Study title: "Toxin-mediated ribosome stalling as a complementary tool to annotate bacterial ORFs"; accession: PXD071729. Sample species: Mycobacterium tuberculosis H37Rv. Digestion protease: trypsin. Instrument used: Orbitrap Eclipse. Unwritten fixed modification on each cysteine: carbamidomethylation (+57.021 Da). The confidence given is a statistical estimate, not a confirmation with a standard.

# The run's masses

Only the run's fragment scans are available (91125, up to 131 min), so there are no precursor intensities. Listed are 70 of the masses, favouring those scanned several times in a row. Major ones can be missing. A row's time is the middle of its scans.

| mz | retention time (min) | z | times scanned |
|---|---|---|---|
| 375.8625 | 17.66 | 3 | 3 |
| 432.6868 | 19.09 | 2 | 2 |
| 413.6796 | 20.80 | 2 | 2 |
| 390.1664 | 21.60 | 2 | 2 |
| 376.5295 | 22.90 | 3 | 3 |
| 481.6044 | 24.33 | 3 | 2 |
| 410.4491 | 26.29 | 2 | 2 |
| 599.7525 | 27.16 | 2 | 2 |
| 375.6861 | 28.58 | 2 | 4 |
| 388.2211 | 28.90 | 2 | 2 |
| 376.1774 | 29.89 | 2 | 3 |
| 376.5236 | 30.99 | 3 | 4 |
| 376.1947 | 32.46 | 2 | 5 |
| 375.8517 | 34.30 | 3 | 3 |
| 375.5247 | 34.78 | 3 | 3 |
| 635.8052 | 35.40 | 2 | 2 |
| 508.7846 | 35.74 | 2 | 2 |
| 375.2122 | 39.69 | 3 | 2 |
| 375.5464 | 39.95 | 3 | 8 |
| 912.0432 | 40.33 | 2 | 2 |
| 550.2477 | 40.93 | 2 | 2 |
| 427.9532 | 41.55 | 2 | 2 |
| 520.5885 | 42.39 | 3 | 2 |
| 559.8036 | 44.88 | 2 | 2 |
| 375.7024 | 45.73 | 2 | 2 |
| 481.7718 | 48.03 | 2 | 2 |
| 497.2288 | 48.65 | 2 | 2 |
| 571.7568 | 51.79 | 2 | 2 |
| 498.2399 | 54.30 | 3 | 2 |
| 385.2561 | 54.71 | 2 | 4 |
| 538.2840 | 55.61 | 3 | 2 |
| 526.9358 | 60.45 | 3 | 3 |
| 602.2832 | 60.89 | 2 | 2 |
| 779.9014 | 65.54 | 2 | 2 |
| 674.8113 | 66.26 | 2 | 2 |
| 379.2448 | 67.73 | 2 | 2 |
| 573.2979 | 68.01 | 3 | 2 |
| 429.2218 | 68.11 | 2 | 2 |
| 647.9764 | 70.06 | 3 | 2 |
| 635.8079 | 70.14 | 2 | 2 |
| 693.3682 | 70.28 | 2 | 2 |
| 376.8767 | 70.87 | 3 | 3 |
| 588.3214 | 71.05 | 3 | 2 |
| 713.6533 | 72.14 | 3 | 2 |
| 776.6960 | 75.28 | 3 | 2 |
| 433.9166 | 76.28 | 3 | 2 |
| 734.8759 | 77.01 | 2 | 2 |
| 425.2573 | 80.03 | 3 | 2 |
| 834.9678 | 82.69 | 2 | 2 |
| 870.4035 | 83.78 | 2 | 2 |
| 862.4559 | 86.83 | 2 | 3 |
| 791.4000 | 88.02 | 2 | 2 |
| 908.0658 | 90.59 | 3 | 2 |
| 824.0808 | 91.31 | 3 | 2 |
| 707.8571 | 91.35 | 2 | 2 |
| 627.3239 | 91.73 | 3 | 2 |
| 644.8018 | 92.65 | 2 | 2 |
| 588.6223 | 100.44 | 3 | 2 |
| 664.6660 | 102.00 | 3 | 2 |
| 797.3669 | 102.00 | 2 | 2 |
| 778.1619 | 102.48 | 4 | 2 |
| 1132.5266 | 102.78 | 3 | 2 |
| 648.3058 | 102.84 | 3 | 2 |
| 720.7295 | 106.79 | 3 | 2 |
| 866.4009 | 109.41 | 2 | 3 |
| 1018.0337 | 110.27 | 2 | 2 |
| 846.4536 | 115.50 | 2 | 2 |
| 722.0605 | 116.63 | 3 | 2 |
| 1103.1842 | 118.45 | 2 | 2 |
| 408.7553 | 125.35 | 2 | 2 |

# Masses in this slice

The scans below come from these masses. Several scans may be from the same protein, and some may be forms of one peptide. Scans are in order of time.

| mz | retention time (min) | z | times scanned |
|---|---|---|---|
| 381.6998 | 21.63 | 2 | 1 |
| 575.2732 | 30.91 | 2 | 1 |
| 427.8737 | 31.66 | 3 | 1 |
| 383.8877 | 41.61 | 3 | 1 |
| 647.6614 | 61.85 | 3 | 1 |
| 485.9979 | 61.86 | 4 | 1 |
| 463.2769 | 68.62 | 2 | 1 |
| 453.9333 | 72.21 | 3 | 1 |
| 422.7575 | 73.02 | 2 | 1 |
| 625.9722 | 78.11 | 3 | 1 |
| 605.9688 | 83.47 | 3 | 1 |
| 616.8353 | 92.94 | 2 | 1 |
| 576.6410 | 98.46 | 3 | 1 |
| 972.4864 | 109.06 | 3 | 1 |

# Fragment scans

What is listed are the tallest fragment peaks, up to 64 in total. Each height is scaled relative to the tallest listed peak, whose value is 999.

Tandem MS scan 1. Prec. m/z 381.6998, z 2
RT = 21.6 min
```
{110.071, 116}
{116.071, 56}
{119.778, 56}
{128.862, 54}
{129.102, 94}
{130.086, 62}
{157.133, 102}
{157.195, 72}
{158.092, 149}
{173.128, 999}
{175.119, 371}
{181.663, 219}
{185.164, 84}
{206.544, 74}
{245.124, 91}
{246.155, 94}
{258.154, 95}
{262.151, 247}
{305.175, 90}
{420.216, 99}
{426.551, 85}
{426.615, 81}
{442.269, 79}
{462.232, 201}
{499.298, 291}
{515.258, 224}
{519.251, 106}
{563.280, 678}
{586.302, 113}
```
Fragment annotation: none
Proposed peptide: unknown

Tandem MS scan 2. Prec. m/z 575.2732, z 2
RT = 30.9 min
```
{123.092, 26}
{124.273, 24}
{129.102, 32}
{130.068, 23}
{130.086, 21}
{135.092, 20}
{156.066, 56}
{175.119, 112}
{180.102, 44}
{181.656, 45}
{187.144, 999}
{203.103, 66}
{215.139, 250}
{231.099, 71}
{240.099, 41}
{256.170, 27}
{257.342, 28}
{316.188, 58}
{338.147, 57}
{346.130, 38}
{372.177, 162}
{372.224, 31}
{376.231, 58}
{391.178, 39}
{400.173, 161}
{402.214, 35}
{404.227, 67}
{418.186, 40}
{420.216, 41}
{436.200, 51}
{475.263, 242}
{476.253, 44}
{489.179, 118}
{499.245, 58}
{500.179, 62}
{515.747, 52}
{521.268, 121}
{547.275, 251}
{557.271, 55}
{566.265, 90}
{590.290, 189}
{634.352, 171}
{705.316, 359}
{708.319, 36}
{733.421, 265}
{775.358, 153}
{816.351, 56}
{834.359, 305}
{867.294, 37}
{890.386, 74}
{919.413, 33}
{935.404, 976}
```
Fragment annotation:
175.119  y1
187.144  a2
203.103  int. TE-CO
215.139  b2
231.099  int. TE
316.188  b3
404.227  y4
475.263  y5
515.747  y10-H2O²⁺
566.265  prec-H2O²⁺
590.290  y6
705.316  y7
816.351  y8-H2O
834.359  y8
935.404  y9
Proposed peptide: TLTEDDASAAR (very strong, 99%)

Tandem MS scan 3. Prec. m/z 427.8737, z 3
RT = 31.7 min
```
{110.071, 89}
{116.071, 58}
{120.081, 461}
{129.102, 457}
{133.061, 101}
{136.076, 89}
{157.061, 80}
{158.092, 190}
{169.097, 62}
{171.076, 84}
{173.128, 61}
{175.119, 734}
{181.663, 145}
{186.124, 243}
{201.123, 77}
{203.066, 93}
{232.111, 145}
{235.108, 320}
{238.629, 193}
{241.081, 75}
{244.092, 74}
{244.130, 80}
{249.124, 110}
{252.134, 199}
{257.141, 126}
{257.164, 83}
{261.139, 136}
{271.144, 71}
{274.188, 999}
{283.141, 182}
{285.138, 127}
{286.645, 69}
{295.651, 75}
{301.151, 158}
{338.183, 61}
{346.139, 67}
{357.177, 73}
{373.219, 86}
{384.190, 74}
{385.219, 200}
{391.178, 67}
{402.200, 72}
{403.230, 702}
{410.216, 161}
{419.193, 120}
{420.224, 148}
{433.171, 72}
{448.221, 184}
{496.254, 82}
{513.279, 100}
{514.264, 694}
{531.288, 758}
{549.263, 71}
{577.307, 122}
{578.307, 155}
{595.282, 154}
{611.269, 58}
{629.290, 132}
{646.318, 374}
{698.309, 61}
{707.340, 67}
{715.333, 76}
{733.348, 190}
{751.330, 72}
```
Fragment annotation:
120.081  Imm-F
158.092  y1-NH3
169.097  b2-NH3
175.119  y1
186.124  b2
203.066  int. SD
244.092  int. DQ
244.130  int. KD
249.124  int. FT
257.141  y4-H2O²⁺
257.164  y2-NH3
274.188  y2
283.141  b3-H2O
301.151  b3
357.177  int. QEV
385.219  y3-H2O
403.230  y3
420.224  a4
448.221  b4
513.279  y4-H2O
514.264  y4-NH3
531.288  y4
549.263  b5
629.290  y5-NH3
646.318  y5
715.333  y6-H2O
733.348  y6
751.330  b7
Proposed peptide: GKDFTSDQEVR (very strong, 99%)

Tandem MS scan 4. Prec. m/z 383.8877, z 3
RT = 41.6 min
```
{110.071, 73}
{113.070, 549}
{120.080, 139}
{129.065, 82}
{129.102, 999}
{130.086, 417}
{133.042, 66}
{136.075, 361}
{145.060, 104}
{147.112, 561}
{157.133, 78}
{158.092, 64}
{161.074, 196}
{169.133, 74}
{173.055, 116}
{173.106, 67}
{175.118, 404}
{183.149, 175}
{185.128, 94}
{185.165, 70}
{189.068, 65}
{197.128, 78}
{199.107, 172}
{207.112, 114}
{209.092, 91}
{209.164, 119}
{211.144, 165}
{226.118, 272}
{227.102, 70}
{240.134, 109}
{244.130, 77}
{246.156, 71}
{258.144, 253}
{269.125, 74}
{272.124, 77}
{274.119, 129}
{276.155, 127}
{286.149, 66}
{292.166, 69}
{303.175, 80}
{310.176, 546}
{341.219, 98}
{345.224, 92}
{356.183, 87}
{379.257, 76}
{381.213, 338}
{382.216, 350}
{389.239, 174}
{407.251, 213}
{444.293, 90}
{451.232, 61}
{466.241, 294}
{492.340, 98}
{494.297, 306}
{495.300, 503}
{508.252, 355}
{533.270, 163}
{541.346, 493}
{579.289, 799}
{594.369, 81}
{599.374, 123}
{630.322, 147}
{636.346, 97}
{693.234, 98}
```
Fragment annotation:
110.071  Imm-H
158.092  y1-NH3
175.118  y1
246.156  y2
379.257  a3
389.239  b3-H2O
407.251  b3
533.270  y5
599.374  b5-H2O
630.322  y6
Proposed peptide: RLHLPSEAAR (strong, 90%)

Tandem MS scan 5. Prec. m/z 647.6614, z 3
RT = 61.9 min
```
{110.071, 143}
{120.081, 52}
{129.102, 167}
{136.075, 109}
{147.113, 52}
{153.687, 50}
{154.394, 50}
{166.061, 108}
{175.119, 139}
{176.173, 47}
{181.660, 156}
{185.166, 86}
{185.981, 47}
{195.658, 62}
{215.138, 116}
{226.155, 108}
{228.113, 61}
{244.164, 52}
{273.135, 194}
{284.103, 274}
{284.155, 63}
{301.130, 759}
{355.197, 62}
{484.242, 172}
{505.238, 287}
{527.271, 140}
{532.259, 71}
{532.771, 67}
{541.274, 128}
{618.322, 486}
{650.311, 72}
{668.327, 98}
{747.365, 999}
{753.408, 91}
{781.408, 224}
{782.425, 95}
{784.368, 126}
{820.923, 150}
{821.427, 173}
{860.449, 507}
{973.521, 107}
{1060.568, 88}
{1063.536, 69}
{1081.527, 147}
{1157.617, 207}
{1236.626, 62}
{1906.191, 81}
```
Fragment annotation:
110.071  Imm-H
136.075  Imm-Y
175.119  y1
226.155  int. PK
273.135  a2
301.130  b2
355.197  int. PKE
484.242  int. PKEE
505.238  y4
532.259  b9-H2O²⁺
541.274  b9²⁺
618.322  y5
668.327  int. PKEEPS
747.365  y6
784.368  b6
820.923  y14²⁺
821.427  y14²⁺ 13C
860.449  y7
973.521  y8
1060.568  y9
1063.536  b9-H2O
1081.527  b9
1157.617  y10
Proposed peptide: YHPKEEPSLIEINSER (very strong, 99%)

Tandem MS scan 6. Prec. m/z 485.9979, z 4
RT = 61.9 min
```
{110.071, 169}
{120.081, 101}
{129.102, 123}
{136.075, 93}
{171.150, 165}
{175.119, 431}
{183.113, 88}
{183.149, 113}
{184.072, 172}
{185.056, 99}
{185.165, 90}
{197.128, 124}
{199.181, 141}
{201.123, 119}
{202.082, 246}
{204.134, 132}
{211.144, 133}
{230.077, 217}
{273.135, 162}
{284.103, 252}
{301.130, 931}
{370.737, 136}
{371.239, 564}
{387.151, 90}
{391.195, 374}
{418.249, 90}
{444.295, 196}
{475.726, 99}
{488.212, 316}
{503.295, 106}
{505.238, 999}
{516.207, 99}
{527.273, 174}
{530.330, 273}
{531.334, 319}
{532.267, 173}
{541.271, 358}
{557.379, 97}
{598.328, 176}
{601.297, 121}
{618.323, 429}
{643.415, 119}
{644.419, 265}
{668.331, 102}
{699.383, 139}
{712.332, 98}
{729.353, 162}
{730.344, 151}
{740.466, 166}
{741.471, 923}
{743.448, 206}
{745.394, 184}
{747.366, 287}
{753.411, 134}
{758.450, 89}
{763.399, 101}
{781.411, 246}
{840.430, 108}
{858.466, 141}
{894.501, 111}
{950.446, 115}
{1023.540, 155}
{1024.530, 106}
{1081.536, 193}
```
Same neutral mass as scan 5, in a different charge state and at about the same time. Recurring here: scan 5's b2, b9, b9²⁺, y1, y4, y5 and y6.
Fragment annotation:
110.071  Imm-H
136.075  Imm-Y
175.119  y1
183.113  int. SL-H2O
184.072  int. NS-H2O
201.123  int. SL
202.082  int. NS
273.135  a2
301.130  b2
391.195  y3
475.726  b8-H2O²⁺
488.212  y4-NH3
505.238  y4
532.267  b9-H2O²⁺
541.271  b9²⁺
601.297  y5-NH3
618.323  y5
668.331  int. PKEEPS
729.353  y6-H2O
730.344  y6-NH3
747.366  y6
763.399  y13-H2O²⁺
950.446  b8-H2O
1081.536  b9
Proposed peptide: YHPKEEPSLIEINSER (strong, 90%)

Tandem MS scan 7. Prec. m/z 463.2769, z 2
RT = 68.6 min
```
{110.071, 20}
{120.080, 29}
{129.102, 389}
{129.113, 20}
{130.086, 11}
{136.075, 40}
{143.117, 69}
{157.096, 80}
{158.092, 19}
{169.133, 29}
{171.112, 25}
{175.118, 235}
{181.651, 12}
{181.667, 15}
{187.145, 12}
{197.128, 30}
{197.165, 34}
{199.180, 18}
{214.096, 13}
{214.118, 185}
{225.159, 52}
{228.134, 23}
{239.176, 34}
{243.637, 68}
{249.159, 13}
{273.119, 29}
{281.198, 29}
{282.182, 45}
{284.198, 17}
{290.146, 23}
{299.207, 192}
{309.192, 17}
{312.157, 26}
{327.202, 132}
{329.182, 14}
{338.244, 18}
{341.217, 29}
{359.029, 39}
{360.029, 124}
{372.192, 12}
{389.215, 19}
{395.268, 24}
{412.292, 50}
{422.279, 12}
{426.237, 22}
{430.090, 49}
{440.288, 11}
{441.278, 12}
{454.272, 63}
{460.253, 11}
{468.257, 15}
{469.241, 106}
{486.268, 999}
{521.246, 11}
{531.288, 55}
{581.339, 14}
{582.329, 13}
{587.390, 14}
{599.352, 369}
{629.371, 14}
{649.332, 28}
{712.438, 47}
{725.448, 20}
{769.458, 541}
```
Fragment annotation:
129.102  a2
129.113  Imm-R
143.117  int. GL-CO
157.096  b2
158.092  y1-NH3
169.133  int. PV-CO
171.112  int. GL
175.118  y1
197.128  int. PV
214.118  b3
243.637  y4²⁺
273.119  y2-NH3
284.198  int. GLI
290.146  y2
299.207  a4
309.192  b4-H2O
312.157  int. PVD
327.202  b4
372.192  y3-NH3
389.215  y3
412.292  a5
422.279  b5-H2O
440.288  b5
454.272  prec-H2O²⁺
468.257  y4-H2O
469.241  y4-NH3
486.268  y4
581.339  y5-H2O
582.329  y5-NH3
599.352  y5
712.438  y6
769.458  y7
Proposed peptide: GVGLIPVDR (very strong, 99%)

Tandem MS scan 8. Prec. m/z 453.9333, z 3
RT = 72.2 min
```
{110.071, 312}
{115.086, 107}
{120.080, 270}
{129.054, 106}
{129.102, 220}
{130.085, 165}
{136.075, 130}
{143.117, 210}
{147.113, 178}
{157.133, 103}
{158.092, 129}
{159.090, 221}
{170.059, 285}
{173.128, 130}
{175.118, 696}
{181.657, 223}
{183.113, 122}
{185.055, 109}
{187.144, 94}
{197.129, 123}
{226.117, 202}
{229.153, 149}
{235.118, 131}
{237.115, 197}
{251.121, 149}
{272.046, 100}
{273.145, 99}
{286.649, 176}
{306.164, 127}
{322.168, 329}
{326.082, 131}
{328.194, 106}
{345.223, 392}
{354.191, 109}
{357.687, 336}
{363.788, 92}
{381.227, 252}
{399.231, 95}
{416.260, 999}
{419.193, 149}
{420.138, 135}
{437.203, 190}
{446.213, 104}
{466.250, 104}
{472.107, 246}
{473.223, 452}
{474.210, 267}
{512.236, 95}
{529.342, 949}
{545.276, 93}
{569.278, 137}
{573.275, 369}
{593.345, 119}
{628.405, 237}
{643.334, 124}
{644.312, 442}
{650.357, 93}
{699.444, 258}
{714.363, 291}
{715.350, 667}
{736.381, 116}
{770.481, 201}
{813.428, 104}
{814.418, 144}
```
Fragment annotation:
110.071  Imm-H
158.092  y1-NH3
175.118  y1
226.117  b2
237.115  b4-H2O²⁺
286.649  b5-H2O²⁺
322.168  b6-H2O²⁺
328.194  y3-NH3
345.223  y3
357.687  b7-H2O²⁺
399.231  y4-NH3
416.260  y4
473.223  b4-H2O
474.210  b4-NH3
529.342  y5
573.275  b5-NH3
593.345  b12²⁺
628.405  y6
643.334  b6-H2O
644.312  b6-NH3
699.444  y7
714.363  b7-H2O
715.350  b7-NH3
770.481  y8
813.428  b8-H2O
814.418  b8-NH3
Proposed peptide: QPQHVAAVLAGLR (very strong, 99%)

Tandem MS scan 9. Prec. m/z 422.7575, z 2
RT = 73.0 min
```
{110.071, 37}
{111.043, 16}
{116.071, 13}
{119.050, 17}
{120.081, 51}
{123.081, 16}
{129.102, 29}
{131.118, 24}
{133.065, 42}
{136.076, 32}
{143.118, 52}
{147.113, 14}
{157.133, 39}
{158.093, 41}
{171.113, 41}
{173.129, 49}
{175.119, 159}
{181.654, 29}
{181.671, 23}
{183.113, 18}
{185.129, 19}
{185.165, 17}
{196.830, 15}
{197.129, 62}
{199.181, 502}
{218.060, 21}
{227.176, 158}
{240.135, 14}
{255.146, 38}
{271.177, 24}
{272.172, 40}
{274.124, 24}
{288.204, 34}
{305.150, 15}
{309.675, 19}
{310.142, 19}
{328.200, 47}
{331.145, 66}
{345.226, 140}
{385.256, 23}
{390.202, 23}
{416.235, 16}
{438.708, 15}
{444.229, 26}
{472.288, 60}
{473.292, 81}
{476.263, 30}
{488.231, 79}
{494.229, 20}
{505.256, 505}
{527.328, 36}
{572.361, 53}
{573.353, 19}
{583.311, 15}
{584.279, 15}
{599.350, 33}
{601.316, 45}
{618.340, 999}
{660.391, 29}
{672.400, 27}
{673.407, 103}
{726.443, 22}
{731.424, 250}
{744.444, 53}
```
Fragment annotation:
143.118  int. GI-CO
158.093  y1-NH3
171.113  int. GI
175.119  y1
199.181  a2
218.060  int. CG
227.176  b2
271.177  y2-NH3
274.124  int. LC
288.204  y2
309.675  y5²⁺
328.200  y3-NH3
331.145  int. LCG
345.226  y3
444.229  int. LLCG
488.231  y4-NH3
505.256  y4
601.316  y5-NH3
618.340  y5
731.424  y6
Proposed peptide: LLLCGIR (very strong, 99%)

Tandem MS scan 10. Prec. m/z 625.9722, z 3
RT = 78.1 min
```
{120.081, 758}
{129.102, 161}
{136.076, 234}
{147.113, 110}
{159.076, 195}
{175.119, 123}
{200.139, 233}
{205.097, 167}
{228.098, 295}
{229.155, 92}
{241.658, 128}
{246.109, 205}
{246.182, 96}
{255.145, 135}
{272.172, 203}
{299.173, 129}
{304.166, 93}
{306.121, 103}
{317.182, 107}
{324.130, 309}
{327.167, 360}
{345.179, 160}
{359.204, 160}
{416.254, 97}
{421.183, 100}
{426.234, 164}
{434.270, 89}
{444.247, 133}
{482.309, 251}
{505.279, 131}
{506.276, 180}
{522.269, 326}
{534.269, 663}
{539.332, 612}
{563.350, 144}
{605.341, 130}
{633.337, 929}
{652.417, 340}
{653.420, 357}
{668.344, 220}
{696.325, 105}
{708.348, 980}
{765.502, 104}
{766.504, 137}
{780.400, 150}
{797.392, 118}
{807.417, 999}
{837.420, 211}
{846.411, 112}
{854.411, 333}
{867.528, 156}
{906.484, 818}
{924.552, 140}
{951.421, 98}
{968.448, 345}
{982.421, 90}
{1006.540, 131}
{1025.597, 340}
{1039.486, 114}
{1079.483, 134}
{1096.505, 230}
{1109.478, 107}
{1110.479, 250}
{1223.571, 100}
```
Fragment annotation:
120.081  Imm-F
129.102  y1-H2O
136.076  Imm-Y
147.113  y1
229.155  y2-NH3
246.182  y2
304.166  int. VFG
306.121  b3-H2O
324.130  b3
421.183  b4
505.279  y4
506.276  a5
534.269  b5
605.341  a6
633.337  b6
668.344  y5
780.400  b7
797.392  y6
837.420  b8
854.411  y7
951.421  y8-NH3
968.448  y8
1039.486  y9
1079.483  y10-NH3
1096.505  y10
Proposed peptide: HGEPIVFGANGEYCVVK (very strong, 99%)
Likely co-fragmented peptide: TGSVVVWYSPR (2+, m/z 625.83): b2 159.076, y1 175.119, b3 246.109, y2 272.172, b4 345.179, y3 359.204, b5 444.247, y4 522.269, y5 708.348, y6 807.417, y7 906.484

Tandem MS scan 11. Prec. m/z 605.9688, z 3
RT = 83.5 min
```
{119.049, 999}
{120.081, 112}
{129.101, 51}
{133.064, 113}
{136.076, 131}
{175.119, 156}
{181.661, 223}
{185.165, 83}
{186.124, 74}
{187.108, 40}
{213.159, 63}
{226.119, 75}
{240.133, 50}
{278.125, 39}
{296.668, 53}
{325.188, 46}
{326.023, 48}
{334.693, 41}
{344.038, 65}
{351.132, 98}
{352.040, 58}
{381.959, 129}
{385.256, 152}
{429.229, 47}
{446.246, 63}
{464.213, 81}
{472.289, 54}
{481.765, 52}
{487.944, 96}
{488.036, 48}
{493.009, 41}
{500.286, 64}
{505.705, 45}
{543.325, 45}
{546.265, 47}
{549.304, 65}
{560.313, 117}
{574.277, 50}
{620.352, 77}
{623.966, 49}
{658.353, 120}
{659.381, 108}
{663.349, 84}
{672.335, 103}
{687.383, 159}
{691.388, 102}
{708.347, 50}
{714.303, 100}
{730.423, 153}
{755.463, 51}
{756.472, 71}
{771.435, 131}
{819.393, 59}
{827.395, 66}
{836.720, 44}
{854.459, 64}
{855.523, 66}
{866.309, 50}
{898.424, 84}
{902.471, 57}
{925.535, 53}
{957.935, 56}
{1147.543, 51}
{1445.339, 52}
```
Fragment annotation:
175.119  y1
385.256  y3
472.289  y4
543.325  y5
658.353  y6
714.303  b6
771.435  y7
827.395  b7
898.424  b8
Proposed peptide: RPTDDEIAM[+15.9949]LDASLPR (very strong, 99%)

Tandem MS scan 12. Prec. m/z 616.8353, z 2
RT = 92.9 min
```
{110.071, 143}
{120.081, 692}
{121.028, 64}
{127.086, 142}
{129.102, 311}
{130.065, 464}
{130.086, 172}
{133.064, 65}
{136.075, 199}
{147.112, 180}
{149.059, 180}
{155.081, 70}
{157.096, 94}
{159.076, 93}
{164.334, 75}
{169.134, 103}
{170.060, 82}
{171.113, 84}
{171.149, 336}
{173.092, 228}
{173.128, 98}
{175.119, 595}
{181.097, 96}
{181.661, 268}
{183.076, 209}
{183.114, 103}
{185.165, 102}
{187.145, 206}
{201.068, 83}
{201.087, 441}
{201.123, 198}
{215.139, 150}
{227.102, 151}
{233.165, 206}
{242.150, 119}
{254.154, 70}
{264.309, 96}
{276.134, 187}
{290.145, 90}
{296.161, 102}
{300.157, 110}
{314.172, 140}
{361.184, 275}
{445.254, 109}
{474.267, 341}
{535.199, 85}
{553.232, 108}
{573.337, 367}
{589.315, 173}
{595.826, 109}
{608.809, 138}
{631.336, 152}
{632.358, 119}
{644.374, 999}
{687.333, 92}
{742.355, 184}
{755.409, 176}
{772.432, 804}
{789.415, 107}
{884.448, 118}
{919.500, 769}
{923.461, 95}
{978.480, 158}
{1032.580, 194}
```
Fragment annotation:
120.081  Imm-F
171.113  int. AV
173.092  a2
175.119  y1
183.076  b2-H2O
201.087  b2
276.134  int. FQ
290.145  y2
296.161  b3-H2O
300.157  int. IAD
314.172  b3
361.184  y3
474.267  y4
573.337  y5
644.374  y6
755.409  y7-NH3
772.432  y7
919.500  y8
1032.580  y9
Proposed peptide: EALFQAVIADR (very strong, 99%)

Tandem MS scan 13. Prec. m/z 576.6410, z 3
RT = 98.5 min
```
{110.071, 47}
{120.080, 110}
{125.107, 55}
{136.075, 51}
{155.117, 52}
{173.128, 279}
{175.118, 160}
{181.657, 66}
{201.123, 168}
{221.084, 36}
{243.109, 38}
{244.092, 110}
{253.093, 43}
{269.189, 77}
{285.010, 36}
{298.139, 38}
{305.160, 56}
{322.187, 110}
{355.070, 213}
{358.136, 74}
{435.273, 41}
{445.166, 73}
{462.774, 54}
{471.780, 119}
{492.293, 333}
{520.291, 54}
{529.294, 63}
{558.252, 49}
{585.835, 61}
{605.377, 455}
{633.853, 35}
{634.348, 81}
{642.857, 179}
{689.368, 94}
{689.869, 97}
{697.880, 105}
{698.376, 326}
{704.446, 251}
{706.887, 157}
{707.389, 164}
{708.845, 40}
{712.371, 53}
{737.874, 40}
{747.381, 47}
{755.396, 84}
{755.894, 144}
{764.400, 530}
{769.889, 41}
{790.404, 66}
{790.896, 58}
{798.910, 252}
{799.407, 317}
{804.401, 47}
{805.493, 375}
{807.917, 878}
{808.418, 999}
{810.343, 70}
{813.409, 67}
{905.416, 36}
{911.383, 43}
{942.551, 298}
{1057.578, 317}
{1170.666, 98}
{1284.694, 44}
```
Fragment annotation:
110.071  Imm-H
120.080  Imm-F
173.128  a2
175.118  y1
201.123  b2
243.109  int. QN
244.092  int. DQ
253.093  int. DH
298.139  b3-H2O
305.160  y2-NH3
322.187  y2
358.136  int. DQN
435.273  y3
445.166  int. SDQN
462.774  y8-H2O²⁺
471.780  y8²⁺
492.293  y4
520.291  y9-H2O²⁺
529.294  y9²⁺
558.252  b5
585.835  y10²⁺
605.377  y5
633.853  y11-H2O²⁺
634.348  y11-NH3²⁺
642.857  y11²⁺
697.880  y12-H2O²⁺
698.376  y12-NH3²⁺
704.446  y6
706.887  y12²⁺
707.389  y12²⁺ 13C
755.396  y13-H2O²⁺
755.894  y13-NH3²⁺
764.400  y13²⁺
798.910  y14-H2O²⁺
799.407  y14-NH3²⁺
805.493  y7
807.917  y14²⁺
808.418  y14²⁺ 13C
905.416  b8-H2O
942.551  y8
1057.578  y9
1170.666  y10
Proposed peptide: LSDQNLDHTVLGIFR (very strong, 99%)

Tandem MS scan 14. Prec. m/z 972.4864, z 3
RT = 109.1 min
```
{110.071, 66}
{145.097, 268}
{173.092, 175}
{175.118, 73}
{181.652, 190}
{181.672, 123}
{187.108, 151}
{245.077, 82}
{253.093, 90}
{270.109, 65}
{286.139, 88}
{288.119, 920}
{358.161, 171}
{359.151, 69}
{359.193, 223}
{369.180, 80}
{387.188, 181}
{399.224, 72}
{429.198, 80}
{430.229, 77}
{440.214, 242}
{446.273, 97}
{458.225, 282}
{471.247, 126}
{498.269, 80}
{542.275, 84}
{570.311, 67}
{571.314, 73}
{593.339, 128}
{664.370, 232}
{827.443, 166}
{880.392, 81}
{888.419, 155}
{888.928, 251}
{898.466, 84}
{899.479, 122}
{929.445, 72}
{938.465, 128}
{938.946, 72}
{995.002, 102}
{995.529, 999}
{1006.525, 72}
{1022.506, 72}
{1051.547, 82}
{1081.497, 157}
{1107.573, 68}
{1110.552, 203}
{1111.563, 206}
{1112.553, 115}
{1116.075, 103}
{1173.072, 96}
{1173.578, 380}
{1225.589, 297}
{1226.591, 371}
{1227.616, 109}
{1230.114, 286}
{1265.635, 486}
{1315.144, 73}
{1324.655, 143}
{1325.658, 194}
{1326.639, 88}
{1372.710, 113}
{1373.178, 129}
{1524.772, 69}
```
Fragment annotation:
110.071  Imm-H
145.097  a2
173.092  b2
175.118  y1
245.077  int. DE
253.093  int. HD
270.109  b3-H2O
286.139  int. ADV
288.119  b3
358.161  int. IDE
359.193  a4
369.180  b4-H2O
387.188  b4
399.224  int. DVAI
429.198  int. AIDE
430.229  a5
440.214  b5-H2O
446.273  y4
458.225  b5
471.247  int. IDEI
498.269  y9²⁺
571.314  b6
593.339  y5
664.370  y6
827.443  y7
888.419  y16²⁺
888.928  y16²⁺ 13C
898.466  y8
929.445  y17-NH3²⁺
995.529  y9
1110.552  y10
1111.563  y10 13C
1173.072  y21²⁺
1225.589  y11
1226.591  b23-H2O²⁺
1324.655  y12
1325.658  y12 13C
Proposed peptide: TADVAIDEIIVHDAQVDDPAYAFALSR (very strong, 99%)

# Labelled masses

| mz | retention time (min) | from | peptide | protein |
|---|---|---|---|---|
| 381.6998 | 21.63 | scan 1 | unknown | - |
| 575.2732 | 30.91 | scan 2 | TLTEDDASAAR | pheT |
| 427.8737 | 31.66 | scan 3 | GKDFTSDQEVR | korB |
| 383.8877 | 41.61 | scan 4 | RLHLPSEAAR | pheT |
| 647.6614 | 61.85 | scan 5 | YHPKEEPSLIEINSER | rpsP |
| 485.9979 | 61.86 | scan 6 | YHPKEEPSLIEINSER | rpsP |
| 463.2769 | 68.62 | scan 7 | GVGLIPVDR | pheT |
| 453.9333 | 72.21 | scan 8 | QPQHVAAVLAGLR | pheT |
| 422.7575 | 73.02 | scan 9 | LLLCGIR | pheT |
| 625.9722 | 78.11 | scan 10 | HGEPIVFGANGEYCVVK | korB |
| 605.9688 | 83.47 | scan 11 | RPTDDEIAM[+15.9949]LDASLPR | pheT |
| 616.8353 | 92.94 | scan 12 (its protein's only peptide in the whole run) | EALFQAVIADR | Possible transcriptional regulatory protein (Possibly TetR-family) (O53612) (rests on one peptide) |
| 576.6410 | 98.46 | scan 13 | LSDQNLDHTVLGIFR | korB |
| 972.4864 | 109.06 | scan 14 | TADVAIDEIIVHDAQVDDPAYAFALSR | korB |

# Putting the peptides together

- Scans 2, 4, 7, 8, 9 and 11: 6 peptides of Phenylalanine--tRNA ligase beta subunit (pheT, P9WFU1). These scans cover residues 248-254, 359-368, 601-638 and 804-814 of its 831 residues.
- Scans 3, 10, 13 and 14: 4 peptides of 2-oxoglutarate oxidoreductase subunit KorB (korB, O53181). These scans cover residues 44-54, 264-280 and 290-331 of its 373 residues.